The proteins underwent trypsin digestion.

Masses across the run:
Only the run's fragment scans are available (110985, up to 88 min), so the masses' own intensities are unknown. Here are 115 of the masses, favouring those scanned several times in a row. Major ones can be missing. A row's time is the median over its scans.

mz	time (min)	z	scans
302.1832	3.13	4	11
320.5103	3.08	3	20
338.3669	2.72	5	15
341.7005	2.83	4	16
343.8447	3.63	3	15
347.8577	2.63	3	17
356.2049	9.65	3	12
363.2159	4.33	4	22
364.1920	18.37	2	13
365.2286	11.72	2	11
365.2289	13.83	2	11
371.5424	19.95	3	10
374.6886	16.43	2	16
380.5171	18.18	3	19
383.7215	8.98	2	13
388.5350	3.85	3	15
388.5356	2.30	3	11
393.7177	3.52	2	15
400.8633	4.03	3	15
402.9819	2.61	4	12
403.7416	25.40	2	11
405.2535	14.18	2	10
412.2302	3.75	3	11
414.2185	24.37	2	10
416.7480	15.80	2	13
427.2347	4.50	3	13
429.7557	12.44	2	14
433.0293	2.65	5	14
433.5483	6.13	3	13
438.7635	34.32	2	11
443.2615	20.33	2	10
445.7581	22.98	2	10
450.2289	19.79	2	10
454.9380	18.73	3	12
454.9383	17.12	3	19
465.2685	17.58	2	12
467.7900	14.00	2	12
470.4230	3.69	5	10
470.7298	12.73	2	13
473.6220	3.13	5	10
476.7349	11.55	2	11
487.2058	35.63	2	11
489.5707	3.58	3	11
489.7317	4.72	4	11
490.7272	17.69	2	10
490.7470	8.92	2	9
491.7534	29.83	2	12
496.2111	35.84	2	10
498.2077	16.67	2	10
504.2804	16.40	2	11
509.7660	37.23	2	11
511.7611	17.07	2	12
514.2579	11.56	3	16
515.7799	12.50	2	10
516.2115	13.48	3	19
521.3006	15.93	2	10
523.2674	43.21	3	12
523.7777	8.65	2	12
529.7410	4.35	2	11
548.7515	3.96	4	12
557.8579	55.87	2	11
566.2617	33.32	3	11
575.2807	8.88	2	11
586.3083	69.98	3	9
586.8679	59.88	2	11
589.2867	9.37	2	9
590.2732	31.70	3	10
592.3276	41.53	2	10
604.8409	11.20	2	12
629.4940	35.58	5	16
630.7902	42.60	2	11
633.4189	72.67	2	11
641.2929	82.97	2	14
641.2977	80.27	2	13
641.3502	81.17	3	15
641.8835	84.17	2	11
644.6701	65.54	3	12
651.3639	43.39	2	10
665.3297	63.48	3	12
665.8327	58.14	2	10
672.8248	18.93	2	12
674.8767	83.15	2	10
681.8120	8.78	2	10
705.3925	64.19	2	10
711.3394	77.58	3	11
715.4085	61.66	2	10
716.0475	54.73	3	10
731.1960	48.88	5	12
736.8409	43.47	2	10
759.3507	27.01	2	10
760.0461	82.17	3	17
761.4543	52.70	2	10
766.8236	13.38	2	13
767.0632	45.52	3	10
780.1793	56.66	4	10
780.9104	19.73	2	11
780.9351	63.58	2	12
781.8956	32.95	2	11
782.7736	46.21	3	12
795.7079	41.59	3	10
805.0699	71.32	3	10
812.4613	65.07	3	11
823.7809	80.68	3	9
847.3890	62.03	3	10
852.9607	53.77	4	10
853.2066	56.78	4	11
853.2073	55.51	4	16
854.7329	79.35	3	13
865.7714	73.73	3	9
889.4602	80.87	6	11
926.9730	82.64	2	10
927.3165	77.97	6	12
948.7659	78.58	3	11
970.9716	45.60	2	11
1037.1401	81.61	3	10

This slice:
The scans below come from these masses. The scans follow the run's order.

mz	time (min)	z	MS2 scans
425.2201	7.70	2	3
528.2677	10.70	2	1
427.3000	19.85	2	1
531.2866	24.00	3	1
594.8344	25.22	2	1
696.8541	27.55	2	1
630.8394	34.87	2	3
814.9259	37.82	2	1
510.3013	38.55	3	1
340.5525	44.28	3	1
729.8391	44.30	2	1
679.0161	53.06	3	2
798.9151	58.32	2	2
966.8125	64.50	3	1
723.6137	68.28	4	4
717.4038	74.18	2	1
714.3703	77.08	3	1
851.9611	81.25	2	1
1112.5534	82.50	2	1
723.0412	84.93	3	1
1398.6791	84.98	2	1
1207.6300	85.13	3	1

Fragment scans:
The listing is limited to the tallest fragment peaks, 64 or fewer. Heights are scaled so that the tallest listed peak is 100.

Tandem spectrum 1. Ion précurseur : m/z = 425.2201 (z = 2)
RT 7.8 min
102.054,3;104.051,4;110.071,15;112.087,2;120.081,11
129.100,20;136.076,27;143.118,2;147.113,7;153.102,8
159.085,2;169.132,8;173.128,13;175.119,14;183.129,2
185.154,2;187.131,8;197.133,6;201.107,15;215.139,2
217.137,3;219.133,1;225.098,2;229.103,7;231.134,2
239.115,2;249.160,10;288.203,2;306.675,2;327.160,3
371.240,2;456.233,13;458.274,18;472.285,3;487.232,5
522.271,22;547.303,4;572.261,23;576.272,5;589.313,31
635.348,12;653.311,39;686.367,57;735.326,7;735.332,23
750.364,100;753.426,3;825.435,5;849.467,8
Ions assigned: 104.051 = Imm-M | 112.087 = Imm-R-NH3 | 169.132 = a2 | 175.119 = y1 | 288.203 = y2 | 327.160 = y5 2+ | 458.274 = y4-CH4SO | 522.271 = y4 | 589.313 = y5-CH4SO | 653.311 = y5 | 686.367 = y6-CH4SO | 750.364 = y6
Peptide call: VPMM[Oxidation]SLR [98%]

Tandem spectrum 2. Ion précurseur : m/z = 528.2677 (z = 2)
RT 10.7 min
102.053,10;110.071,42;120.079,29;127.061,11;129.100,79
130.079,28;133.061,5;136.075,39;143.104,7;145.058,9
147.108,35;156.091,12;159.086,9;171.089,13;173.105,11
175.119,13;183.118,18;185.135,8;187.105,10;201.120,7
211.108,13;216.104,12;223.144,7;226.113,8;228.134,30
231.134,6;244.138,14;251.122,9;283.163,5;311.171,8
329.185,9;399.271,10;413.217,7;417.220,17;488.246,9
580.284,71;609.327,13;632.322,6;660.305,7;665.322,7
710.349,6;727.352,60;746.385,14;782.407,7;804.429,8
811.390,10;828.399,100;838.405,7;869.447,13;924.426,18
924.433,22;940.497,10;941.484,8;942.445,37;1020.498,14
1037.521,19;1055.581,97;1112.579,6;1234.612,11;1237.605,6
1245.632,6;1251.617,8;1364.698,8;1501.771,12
Ions assigned: 120.079 = Imm-F | 136.075 = Imm-Y | 175.119 = y1 | 211.108 = b2-NH3 | 228.134 = b2 | 311.171 = b3-H2O | 329.185 = b3 | 417.220 = y3 | 580.284 = y4 | 727.352 = y5 | 828.399 = y6 | 924.433 = y7-H2O | 942.445 = y7
Peptide call: LNTFYNQR [99%]

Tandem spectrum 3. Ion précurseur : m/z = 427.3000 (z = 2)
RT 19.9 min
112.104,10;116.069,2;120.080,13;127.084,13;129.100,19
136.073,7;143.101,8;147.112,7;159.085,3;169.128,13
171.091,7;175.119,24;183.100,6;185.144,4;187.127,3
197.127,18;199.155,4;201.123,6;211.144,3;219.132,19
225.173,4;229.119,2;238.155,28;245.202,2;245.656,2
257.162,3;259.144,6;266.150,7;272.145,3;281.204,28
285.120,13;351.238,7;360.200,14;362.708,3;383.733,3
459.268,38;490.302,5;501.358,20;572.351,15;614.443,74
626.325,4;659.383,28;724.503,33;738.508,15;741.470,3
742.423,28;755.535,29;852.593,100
Ions assigned: -
Peptide call: no peptide assigned

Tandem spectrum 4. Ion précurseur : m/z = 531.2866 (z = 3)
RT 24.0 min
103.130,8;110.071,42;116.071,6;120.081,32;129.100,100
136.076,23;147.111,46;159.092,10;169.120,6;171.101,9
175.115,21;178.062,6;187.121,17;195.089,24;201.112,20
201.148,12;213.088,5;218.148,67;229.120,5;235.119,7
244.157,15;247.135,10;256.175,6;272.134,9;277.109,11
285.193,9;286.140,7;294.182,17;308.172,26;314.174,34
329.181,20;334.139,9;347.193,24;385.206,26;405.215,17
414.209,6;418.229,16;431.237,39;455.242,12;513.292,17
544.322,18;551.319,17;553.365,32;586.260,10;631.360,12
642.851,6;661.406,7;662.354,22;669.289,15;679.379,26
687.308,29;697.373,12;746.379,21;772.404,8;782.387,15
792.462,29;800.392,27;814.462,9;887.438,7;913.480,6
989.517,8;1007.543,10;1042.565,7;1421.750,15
Ions assigned: 110.071 = Imm-H | 120.081 = Imm-F | 136.076 = Imm-Y | 147.111 = y1 | 294.182 = y2 | 308.172 = b3 | 405.215 = y3-H2O | 551.319 = y4 | 586.260 = b5 | 642.851 = y10 2+ | 662.354 = y5-NH3 | 669.289 = b6-H2O | 679.379 = y5 | 687.308 = b6 | 772.404 = a7 | 782.387 = b7-H2O | 792.462 = y6 | 800.392 = b7 | 913.480 = b8 | 1421.750 = y11
Peptide call: LGHYDTLIQKEFK [99%]
Probably mixed in: GHLFIEM[Oxidation]DSINAAR (3+), giving 195.089 = b2 | 431.237 = y4 | 455.242 = b4 | 544.322 = y5 | 746.379 = y7

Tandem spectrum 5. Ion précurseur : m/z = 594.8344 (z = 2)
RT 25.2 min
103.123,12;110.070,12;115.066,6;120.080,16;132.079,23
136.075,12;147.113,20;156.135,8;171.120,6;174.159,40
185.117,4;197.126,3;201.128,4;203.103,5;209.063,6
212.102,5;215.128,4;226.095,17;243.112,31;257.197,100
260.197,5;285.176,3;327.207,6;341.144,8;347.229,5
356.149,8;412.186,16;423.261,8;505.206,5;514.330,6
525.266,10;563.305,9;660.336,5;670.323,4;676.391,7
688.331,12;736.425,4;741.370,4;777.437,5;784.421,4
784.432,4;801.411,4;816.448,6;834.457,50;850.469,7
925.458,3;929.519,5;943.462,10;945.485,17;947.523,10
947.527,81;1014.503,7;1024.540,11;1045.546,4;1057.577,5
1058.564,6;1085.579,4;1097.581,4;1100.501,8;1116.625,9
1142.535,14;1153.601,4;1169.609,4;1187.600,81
Ions assigned: 136.075 = Imm-Y | 147.113 = y1 | 260.197 = y2 | 423.261 = y3 | 736.425 = y6 | 850.469 = y7 | 929.519 = y8-H2O | 947.523 = y8 | 1024.540 = b9-H2O | 1057.577 = y9-H2O
Peptide call: IQPNEAIYLK [90%]

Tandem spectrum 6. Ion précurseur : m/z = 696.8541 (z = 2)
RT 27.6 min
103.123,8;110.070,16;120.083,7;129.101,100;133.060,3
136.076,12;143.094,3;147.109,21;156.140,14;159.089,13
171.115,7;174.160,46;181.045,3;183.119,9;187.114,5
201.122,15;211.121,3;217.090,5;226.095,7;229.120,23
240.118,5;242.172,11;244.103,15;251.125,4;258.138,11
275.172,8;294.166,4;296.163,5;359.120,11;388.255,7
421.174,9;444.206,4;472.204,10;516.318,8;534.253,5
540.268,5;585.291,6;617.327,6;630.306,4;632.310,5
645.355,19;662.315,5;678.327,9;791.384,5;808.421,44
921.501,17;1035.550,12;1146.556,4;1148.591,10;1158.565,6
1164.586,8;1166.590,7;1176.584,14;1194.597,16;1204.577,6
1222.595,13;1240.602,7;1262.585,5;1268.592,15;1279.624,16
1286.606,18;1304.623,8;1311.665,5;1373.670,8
Ions assigned: 136.076 = Imm-Y | 201.122 = a2 | 229.120 = b2 | 275.172 = y2 | 359.120 = DEN internal | 388.255 = y3 | 421.174 = YEQ internal | 444.206 = a4 | 472.204 = b4 | 516.318 = y4 | 534.253 = LYEQ internal | 585.291 = b5 | 645.355 = y5 | 791.384 = y6-NH3 | 808.421 = y6 | 921.501 = y7 | 1035.550 = y8 | 1164.586 = y9 | 1262.585 = y10-NH3 | 1279.624 = y10
Peptide call: IDENLYEQIQK [99%]

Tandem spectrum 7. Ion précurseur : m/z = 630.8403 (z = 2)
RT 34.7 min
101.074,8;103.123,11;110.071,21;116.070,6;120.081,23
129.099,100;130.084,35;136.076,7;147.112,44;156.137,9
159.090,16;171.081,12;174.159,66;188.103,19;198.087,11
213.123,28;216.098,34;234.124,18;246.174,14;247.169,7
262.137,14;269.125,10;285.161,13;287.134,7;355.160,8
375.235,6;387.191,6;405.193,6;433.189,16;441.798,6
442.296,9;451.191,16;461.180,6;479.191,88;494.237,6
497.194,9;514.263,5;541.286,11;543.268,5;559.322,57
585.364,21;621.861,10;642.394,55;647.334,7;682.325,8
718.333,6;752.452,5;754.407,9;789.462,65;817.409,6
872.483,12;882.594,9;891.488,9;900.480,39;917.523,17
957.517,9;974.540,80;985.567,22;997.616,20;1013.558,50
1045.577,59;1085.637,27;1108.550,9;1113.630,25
Ions assigned: 120.081 = Imm-F | 188.103 = a2 | 198.087 = b2-H2O | 216.098 = b2 | 269.125 = b3-H2O | 287.134 = b3 | 375.235 = y3 | 642.394 = y6 | 789.462 = y7 | 917.523 = y8 | 957.517 = y9-NH3 | 974.540 = y9 | 1045.577 = y10
Peptide call: NTAGQFGPLLSR [99%]

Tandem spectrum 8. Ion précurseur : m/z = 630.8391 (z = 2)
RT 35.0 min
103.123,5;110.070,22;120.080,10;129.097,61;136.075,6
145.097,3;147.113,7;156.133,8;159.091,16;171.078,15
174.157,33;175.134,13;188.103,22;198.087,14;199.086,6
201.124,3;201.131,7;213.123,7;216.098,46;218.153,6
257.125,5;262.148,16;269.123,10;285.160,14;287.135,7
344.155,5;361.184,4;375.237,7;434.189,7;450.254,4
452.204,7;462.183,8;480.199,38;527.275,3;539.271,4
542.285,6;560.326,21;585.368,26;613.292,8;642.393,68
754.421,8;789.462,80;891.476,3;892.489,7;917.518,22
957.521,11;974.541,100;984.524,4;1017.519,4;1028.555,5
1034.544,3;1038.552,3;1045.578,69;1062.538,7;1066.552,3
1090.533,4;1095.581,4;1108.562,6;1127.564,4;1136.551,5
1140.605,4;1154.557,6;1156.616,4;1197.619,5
Same precursor as scan 7 and at about the same time. The peaks in common include scan 7's b2, b3, y3, y6, y7, y8, y9 and y10.
Ions assigned: 120.080 = Imm-F | 188.103 = a2 | 198.087 = b2-H2O | 201.124 = LS internal | 216.098 = b2 | 257.125 = AGQ internal | 262.148 = y2 | 269.123 = b3-H2O | 287.135 = b3 | 344.155 = b4 | 375.237 = y3 | 450.254 = y8-H2O 2+ | 585.368 = y5 | 642.393 = y6 | 789.462 = y7 | 917.518 = y8 | 957.521 = y9-NH3 | 974.541 = y9 | 1028.555 = y10-NH3 | 1045.578 = y10
Peptide call: NTAGQFGPLLSR [99%]

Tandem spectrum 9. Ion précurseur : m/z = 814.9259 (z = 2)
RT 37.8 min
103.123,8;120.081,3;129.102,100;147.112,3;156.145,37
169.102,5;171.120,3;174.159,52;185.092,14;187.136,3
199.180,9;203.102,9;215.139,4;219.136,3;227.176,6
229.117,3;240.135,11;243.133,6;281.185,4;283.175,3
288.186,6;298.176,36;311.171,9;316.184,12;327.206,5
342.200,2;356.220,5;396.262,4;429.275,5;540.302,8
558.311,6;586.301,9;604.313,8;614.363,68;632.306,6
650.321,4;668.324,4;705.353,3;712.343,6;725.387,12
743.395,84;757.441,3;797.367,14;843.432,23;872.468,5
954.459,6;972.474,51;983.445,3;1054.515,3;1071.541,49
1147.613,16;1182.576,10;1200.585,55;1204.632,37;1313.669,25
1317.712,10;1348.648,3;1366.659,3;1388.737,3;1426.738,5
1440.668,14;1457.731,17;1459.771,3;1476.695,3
Ions assigned: 185.092 = b2-H2O | 199.180 = LL-CO internal | 203.102 = b2 | 215.139 = TL internal | 227.176 = LL internal | 229.117 = EV internal | 243.133 = LE internal | 298.176 = b3-H2O | 316.184 = b3 | 342.200 = LEV internal | 356.220 = LLE internal | 429.275 = b4 | 540.302 = b5-H2O | 558.311 = b5 | 614.363 = y5 | 843.432 = y7 | 954.459 = y8-H2O | 972.474 = y8 | 1054.515 = y9-NH3 | 1071.541 = y9 | 1182.576 = y10-H2O | 1200.585 = y10 | 1313.669 = y11
Peptide call: TTLLEVENDPTQLR [99%]
Probably mixed in: APAAIGPYSQAVLVDR (2+), giving 240.135 = b3 | 311.171 = b4 | 1147.613 = y10 | 1204.632 = y11 | 1317.712 = y12

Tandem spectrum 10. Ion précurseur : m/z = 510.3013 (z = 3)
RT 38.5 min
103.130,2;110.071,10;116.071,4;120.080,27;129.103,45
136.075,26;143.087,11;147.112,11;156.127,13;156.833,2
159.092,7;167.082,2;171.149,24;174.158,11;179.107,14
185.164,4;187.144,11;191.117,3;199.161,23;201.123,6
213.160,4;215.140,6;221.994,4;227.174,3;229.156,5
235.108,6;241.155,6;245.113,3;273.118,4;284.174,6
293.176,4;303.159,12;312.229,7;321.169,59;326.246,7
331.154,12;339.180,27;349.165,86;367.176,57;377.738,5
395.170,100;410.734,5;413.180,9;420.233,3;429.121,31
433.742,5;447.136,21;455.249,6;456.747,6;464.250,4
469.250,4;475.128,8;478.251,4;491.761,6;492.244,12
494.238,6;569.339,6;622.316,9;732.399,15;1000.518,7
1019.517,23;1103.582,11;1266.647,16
Ions assigned: 110.071 = Imm-H | 129.103 = y1-H2O | 136.075 = Imm-Y | 147.112 = y1 | 171.149 = a2 | 284.174 = y2 | 312.229 = b3 | 569.339 = y5 | 732.399 = y6 | 1103.582 = y10
Peptide call: VVLLSGQVYTALHK at M+1 [70%]

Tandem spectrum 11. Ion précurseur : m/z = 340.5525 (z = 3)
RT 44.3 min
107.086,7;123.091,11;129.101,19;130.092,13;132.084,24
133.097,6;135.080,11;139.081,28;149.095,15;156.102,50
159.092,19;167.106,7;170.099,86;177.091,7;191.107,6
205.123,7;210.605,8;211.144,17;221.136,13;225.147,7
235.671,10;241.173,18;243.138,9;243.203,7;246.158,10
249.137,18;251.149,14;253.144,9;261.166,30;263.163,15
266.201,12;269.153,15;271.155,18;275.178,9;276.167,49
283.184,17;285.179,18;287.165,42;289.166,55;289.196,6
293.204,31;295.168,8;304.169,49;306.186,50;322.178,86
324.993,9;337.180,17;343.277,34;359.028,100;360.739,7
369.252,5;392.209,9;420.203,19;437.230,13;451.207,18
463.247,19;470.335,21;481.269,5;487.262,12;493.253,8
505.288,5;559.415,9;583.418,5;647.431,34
Ions assigned: 129.101 = y1-H2O | 159.092 = Imm-W | 235.671 = y4 2+ | 360.739 = y6 2+ | 437.230 = b3 | 470.335 = y4 | 583.418 = y5
Peptide call: WIHLPIIK [40%]

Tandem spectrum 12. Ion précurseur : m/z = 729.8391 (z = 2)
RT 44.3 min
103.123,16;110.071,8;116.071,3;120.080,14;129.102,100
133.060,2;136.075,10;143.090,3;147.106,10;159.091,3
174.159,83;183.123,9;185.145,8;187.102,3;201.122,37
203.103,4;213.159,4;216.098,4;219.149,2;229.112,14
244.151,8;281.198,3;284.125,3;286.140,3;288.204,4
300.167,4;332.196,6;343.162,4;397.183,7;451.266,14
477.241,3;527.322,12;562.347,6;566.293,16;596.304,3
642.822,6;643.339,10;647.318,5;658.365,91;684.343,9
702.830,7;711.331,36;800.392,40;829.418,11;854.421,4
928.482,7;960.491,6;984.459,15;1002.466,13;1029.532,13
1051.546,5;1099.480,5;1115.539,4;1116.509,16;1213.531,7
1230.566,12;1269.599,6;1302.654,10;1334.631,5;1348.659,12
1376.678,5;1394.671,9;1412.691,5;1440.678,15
Ions assigned: 136.075 = Imm-Y | 159.091 = Imm-W | 201.122 = a2 | 288.204 = y2 | 343.162 = b3 | 451.266 = y3 | 566.293 = y4 | 800.392 = y6 | 984.459 = y7-H2O | 1002.466 = y7 | 1099.480 = y8-NH3 | 1116.509 = y8 | 1213.531 = y9-NH3
Peptide call: DLNNW[Oxidation]AYDYLR [90%]

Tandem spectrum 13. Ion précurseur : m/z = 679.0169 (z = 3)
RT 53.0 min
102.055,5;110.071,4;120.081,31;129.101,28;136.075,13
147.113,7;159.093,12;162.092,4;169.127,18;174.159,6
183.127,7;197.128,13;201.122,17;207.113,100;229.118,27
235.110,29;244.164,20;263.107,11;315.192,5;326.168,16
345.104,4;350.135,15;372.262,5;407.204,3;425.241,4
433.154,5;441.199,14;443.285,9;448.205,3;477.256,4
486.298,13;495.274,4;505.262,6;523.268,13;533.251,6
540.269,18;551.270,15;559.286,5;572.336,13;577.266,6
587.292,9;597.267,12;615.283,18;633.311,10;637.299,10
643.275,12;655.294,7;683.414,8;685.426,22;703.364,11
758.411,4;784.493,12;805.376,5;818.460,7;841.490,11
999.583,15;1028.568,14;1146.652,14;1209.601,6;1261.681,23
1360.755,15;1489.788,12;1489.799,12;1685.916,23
Ions assigned: 102.055 = Imm-E | 120.081 = Imm-F | 129.101 = y1-H2O | 147.113 = y1 | 197.128 = PV internal | 201.122 = VE-CO internal | 207.113 = a2 | 229.118 = VE internal | 235.110 = b2 | 244.164 = y2 | 326.168 = PVE internal | 350.135 = b3 | 372.262 = y3 | 425.241 = PVEV internal | 441.199 = DPVE internal | 540.269 = PVEVD internal | 572.336 = y5 | 685.426 = y6 | 784.493 = y7 | 999.583 = y9 | 1146.652 = y10 | 1261.681 = y11 | 1360.755 = y12 | 1489.788 = y13 | 1685.916 = y15
Peptide call: SFDPVEVDFSQVIEAKPK [99%]

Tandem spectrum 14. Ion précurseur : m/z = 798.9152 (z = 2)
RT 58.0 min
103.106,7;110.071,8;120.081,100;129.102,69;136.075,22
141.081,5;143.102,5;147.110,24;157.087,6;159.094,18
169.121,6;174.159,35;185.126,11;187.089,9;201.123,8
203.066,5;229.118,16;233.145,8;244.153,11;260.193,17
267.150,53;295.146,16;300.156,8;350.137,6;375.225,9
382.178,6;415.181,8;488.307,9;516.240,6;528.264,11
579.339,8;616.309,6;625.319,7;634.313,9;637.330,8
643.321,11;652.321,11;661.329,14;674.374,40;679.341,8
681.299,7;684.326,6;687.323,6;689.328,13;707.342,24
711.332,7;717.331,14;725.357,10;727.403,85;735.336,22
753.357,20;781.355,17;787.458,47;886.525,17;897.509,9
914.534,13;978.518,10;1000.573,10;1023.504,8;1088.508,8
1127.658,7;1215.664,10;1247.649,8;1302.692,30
Ions assigned: 120.081 = Imm-F | 129.102 = y1-H2O | 267.150 = a2 | 295.146 = b2 | 300.156 = IGE internal | 375.225 = y3 | 382.178 = b3 | 415.181 = GEID internal | 488.307 = y4 | 674.374 = y6 | 787.458 = y7 | 886.525 = y8 | 1000.573 = y9 | 1215.664 = y11 | 1302.692 = y12
Peptide call: FFSTNNVIGEIDIK [99%]

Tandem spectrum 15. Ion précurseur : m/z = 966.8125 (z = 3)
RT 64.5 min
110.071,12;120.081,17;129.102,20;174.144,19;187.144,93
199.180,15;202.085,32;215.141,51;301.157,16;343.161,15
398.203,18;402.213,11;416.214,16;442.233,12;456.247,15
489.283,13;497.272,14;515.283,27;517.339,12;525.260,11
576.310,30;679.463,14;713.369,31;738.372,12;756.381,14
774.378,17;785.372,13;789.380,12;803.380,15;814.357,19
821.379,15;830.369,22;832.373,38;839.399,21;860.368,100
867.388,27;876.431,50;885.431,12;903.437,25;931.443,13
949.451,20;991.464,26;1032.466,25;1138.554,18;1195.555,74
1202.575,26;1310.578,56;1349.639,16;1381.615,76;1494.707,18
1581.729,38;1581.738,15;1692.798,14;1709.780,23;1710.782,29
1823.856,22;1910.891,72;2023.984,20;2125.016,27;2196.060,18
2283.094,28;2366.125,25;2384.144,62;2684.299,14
Ions assigned: 110.071 = Imm-H | 120.081 = Imm-F | 187.144 = a2 | 215.141 = b2 | 398.203 = b4-H2O | 416.214 = b4 | 489.283 = y4 | 497.272 = b5-H2O | 515.283 = b5 | 576.310 = y5 | 713.369 = y6 | 876.431 = y7 | 991.464 = y8 | 1195.555 = y10 | 1310.578 = y11 | 1381.615 = y12 | 1494.707 = y13 | 1581.729 = y14 | 2283.094 = y21 | 2366.125 = y22-H2O | 2384.144 = y22 | 2684.299 = y25
Peptide call: TLSNVTTATISIDSLADGFDYHSSINR [99%]

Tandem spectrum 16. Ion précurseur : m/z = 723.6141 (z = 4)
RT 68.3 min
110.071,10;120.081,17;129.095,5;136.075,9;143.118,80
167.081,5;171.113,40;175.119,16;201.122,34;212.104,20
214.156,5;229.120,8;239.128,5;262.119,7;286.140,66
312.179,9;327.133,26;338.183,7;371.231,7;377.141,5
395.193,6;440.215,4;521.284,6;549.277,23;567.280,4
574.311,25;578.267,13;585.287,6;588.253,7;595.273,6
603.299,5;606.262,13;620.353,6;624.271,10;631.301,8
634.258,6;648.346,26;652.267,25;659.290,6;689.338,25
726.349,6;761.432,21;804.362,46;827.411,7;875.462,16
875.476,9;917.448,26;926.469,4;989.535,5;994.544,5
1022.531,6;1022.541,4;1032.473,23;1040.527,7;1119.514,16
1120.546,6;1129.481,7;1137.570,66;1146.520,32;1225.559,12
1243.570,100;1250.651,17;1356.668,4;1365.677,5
Ions assigned: 110.071 = Imm-H | 120.081 = Imm-F | 136.075 = Imm-Y | 143.118 = a2 | 171.113 = b2 | 175.119 = y1 | 201.122 = VT internal | 212.104 = PN internal | 229.120 = LD internal | 262.119 = NF internal | 286.140 = b3 | 312.179 = y2 | 327.133 = PND internal | 338.183 = VTH internal | 440.215 = DIPN internal | 549.277 = PNVTH internal | 574.311 = y4 | 578.267 = y14 3+ | 648.346 = PNVTHV internal | 689.338 = y5 | 804.362 = y6 | 917.448 = y7 | 1032.473 = y8 | 1129.481 = y9-NH3 | 1146.520 = y9 | 1225.559 = y10-H2O | 1243.570 = y10 | 1356.668 = y11
Peptide call: GLDIPNVTHVINFDLPNDIDDYVHR [99%]

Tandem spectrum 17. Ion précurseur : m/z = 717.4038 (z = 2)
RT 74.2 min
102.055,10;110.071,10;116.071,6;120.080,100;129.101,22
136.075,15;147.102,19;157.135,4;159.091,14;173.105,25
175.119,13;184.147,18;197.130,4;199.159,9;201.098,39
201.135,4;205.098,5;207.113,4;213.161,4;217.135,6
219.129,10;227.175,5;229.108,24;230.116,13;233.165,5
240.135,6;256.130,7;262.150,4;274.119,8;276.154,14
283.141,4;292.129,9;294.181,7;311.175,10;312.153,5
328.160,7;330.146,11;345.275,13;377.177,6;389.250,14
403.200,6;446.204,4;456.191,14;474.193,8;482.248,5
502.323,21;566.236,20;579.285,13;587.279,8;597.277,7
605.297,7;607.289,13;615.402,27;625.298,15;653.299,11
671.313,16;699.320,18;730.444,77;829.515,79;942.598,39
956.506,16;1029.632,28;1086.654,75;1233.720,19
Ions assigned: 102.055 = a1 | 120.080 = Imm-F | 175.119 = y1 | 205.098 = FG internal | 213.161 = LV internal | 227.175 = II internal | 274.119 = FGS-H2O internal | 292.129 = FGS internal | 330.146 = b3-H2O | 389.250 = y3 | 474.193 = b5-H2O | 587.279 = b6-H2O | 605.297 = b6 | 730.444 = y6 | 829.515 = y7 | 942.598 = y8 | 1029.632 = y9 | 1086.654 = y10 | 1233.720 = y11
Peptide call: EAFGSLVDIIITR [99%]

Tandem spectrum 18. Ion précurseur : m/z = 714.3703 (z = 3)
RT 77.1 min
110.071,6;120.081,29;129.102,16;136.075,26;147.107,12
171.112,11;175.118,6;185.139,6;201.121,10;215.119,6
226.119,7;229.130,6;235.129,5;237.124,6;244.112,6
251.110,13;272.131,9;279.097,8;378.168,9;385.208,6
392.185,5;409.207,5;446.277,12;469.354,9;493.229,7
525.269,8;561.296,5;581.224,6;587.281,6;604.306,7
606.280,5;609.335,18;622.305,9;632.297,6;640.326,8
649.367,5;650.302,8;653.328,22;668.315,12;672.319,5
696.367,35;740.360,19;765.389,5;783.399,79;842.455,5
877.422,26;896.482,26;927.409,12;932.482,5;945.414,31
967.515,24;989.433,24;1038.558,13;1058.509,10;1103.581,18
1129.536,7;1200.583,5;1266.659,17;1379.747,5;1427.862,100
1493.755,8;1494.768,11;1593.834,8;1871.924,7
Ions assigned: 110.071 = Imm-H | 120.081 = Imm-F | 129.102 = y1-H2O | 136.075 = Imm-Y | 171.112 = b2 | 378.168 = VDY internal | 385.208 = b4 | 392.185 = y3-NH3 | 409.207 = y3 | 653.328 = y5 | 740.360 = y6 | 877.422 = y7 | 1103.581 = y9 | 1266.659 = y10 | 1379.747 = y11 | 1494.768 = y12 | 1593.834 = y13 | 1871.924 = y15
Peptide call: LGVDYVDLYLIHSPFFDK [99%]

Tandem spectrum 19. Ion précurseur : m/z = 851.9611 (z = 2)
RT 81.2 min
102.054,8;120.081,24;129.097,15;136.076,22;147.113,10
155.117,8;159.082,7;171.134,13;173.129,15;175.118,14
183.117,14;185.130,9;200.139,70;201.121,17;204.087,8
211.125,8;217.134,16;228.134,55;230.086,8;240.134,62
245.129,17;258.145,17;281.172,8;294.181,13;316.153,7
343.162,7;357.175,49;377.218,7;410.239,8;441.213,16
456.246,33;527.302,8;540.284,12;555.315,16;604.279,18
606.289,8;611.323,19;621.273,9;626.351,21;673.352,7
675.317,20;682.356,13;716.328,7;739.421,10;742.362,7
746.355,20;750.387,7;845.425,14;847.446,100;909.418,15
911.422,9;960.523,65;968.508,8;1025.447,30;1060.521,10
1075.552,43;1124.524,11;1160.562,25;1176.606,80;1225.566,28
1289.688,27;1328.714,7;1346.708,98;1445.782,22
Ions assigned: 102.054 = Imm-E | 120.081 = Imm-F | 173.129 = TV-CO internal | 175.118 = y1 | 201.121 = TV internal | 240.134 = b3-H2O | 258.145 = b3 | 750.387 = y5 | 847.446 = y6 | 960.523 = y7 | 1075.552 = y8 | 1176.606 = y9 | 1289.688 = y10 | 1328.714 = y11-H2O | 1346.708 = y11 | 1445.782 = y12
Peptide call: GTVVGLTDLPWFLER [99%]
Probably mixed in: NIEVVAINDPFITVDYAAYM[Oxidation]FK (3+), giving 147.113 = y1 | 228.134 = b2 | 294.181 = y2 | 357.175 = b3 | 441.213 = y3 | 456.246 = b4 | 555.315 = b5 | 604.279 = y4 | 626.351 = b6 | 675.317 = y5 | 746.355 = y6 | 909.418 = y7 | 968.508 = b9

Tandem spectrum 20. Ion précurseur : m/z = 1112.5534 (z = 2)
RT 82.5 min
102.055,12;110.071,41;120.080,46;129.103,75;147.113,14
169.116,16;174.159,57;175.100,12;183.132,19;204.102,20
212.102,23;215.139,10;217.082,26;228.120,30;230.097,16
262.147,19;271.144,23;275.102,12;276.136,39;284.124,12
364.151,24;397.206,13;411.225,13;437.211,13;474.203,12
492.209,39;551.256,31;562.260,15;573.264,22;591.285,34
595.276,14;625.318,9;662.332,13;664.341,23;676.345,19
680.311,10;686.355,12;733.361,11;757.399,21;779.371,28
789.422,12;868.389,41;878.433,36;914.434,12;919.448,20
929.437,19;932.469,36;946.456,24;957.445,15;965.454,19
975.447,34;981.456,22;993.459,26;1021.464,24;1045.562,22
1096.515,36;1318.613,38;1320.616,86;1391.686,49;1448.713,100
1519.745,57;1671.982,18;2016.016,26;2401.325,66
Ions assigned: 102.055 = Imm-E | 120.080 = Imm-F | 129.103 = y1-H2O | 147.113 = y1 | 217.082 = b2 | 364.151 = b3 | 411.225 = PVVD internal | 474.203 = b4-H2O | 492.209 = b4 | 573.264 = b5-H2O | 591.285 = b5 | 595.276 = y5 | 686.355 = b6-H2O | 757.399 = b7-H2O | 868.389 = y7 | 981.456 = y8 | 1096.515 = y9 | 1391.686 = y12 | 1448.713 = y13 | 1519.745 = y14
Peptide call: SEFQVLAGPVVDISWDFEGK at M+1 [99%]

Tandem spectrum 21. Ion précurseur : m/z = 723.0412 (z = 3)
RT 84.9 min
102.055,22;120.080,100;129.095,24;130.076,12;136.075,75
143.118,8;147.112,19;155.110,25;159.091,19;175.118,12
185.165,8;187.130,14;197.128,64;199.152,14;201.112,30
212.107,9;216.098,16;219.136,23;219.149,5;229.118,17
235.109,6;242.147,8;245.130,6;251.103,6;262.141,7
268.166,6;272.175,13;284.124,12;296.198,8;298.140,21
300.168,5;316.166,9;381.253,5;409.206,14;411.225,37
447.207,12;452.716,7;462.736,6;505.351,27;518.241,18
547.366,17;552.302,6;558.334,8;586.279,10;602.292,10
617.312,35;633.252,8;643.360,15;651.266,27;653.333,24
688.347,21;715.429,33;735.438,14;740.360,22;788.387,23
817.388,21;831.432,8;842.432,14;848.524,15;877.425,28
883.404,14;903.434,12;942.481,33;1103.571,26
Against scan 18, the neutral mass is about 26.01 Da heavier. Shared peaks include scan 18's y3, y5, y6, y7 and y9. Shifted by that mass: scan 18's b2 to 197.128, b4 to 411.225.
Ions assigned: 120.080 = Imm-F | 136.075 = Imm-Y | 147.112 = y1 | 197.128 = b2 | 262.141 = y2 | 296.198 = b3 | 409.206 = y3 | 411.225 = b4 | 552.302 = y9 2+ | 653.333 = y5 | 740.360 = y6 | 788.387 = b7 | 877.425 = y7 | 1103.571 = y9
Peptide call: [Delta:H(2)C(2)]-LGVDYVDLYLIHSPFFDK [90%]

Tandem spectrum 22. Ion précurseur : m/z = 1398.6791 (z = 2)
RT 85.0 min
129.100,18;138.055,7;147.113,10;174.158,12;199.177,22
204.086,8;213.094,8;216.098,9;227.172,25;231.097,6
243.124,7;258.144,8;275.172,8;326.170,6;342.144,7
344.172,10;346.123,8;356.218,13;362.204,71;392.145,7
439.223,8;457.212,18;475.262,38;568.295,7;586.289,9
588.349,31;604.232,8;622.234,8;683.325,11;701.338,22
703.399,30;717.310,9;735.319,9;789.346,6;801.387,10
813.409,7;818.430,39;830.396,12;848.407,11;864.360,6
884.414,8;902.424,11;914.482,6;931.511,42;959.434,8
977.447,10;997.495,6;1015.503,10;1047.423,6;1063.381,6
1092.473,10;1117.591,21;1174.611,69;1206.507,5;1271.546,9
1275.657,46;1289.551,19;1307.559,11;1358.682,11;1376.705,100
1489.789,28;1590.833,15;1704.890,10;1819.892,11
Ions assigned: 147.113 = y1 | 216.098 = NT internal | 231.097 = ET internal | 258.144 = y2-NH3 | 275.172 = y2 | 346.123 = TED internal | 356.218 = b3 | 362.204 = y3 | 392.145 = EDF internal | 568.295 = b5-H2O | 683.325 = b6-H2O | 701.338 = b6 | 703.399 = y6 | 818.430 = y7 | 830.396 = b7-H2O | 848.407 = b7 | 914.482 = y8-NH3 | 931.511 = y8 | 959.434 = b8-H2O | 977.447 = b8 | 1092.473 = b9 | 1117.591 = y9 | 1174.611 = y10 | 1206.507 = b10 | 1275.657 = y11 | 1289.551 = b11-H2O | 1307.559 = b11 | 1358.682 = y12-H2O | 1376.705 = y12 | 1489.789 = y13 | 1590.833 = y14 | 1704.890 = y15 | 1819.892 = y16
Peptide call: LLETEDFEDNTITTGWLDDLISQK [99%]

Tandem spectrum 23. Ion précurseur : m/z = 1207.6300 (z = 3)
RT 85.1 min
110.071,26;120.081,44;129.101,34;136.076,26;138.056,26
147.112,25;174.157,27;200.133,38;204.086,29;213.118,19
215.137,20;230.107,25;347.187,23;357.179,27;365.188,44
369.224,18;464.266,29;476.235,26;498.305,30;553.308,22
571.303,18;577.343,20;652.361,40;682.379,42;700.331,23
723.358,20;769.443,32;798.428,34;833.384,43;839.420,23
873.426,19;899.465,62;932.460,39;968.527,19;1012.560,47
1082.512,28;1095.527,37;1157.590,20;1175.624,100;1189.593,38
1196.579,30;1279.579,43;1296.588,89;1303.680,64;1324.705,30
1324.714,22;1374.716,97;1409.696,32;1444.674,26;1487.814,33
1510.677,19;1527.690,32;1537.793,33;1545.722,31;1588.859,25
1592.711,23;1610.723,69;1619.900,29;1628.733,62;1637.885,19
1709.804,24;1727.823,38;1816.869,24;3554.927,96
Ions assigned: 129.101 = y1-H2O | 136.076 = Imm-Y | 147.112 = y1 | 230.107 = y4-NH3 2+ | 347.187 = y3 | 357.179 = b3 | 476.235 = y4 | 553.308 = b5-H2O | 571.303 = b5 | 652.361 = b6-H2O | 769.443 = b7 | 833.384 = y7 | 932.460 = y8 | 1095.527 = y9 | 1279.579 = y11-NH3 | 1296.588 = y11 | 1409.696 = y12
Peptide call: NIEITVVKPDSKIVTLTTEEISNYVDEIEAEK at M+1 [90%]

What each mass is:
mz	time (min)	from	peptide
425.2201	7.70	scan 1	VPMM[Oxidation]SLR
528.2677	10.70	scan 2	LNTFYNQR
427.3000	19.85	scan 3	unknown
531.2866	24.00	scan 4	LGHYDTLIQKEFK
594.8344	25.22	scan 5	IQPNEAIYLK
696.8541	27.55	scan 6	IDENLYEQIQK
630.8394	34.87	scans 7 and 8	NTAGQFGPLLSR
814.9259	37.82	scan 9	TTLLEVENDPTQLR
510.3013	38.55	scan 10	VVLLSGQVYTALHK at M+1 (uncertain)
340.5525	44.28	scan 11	WIHLPIIK (only a guess)
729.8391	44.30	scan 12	DLNNW[Oxidation]AYDYLR
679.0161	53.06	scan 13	SFDPVEVDFSQVIEAKPK
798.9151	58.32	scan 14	FFSTNNVIGEIDIK
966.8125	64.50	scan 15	TLSNVTTATISIDSLADGFDYHSSINR
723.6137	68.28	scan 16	GLDIPNVTHVINFDLPNDIDDYVHR
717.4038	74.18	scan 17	EAFGSLVDIIITR
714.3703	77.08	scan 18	LGVDYVDLYLIHSPFFDK
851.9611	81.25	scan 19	GTVVGLTDLPWFLER
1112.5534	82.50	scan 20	SEFQVLAGPVVDISWDFEGK at M+1
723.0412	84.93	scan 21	[Delta:H(2)C(2)]-LGVDYVDLYLIHSPFFDK
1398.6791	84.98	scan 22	LLETEDFEDNTITTGWLDDLISQK
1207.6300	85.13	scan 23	NIEITVVKPDSKIVTLTTEEISNYVDEIEAEK at M+1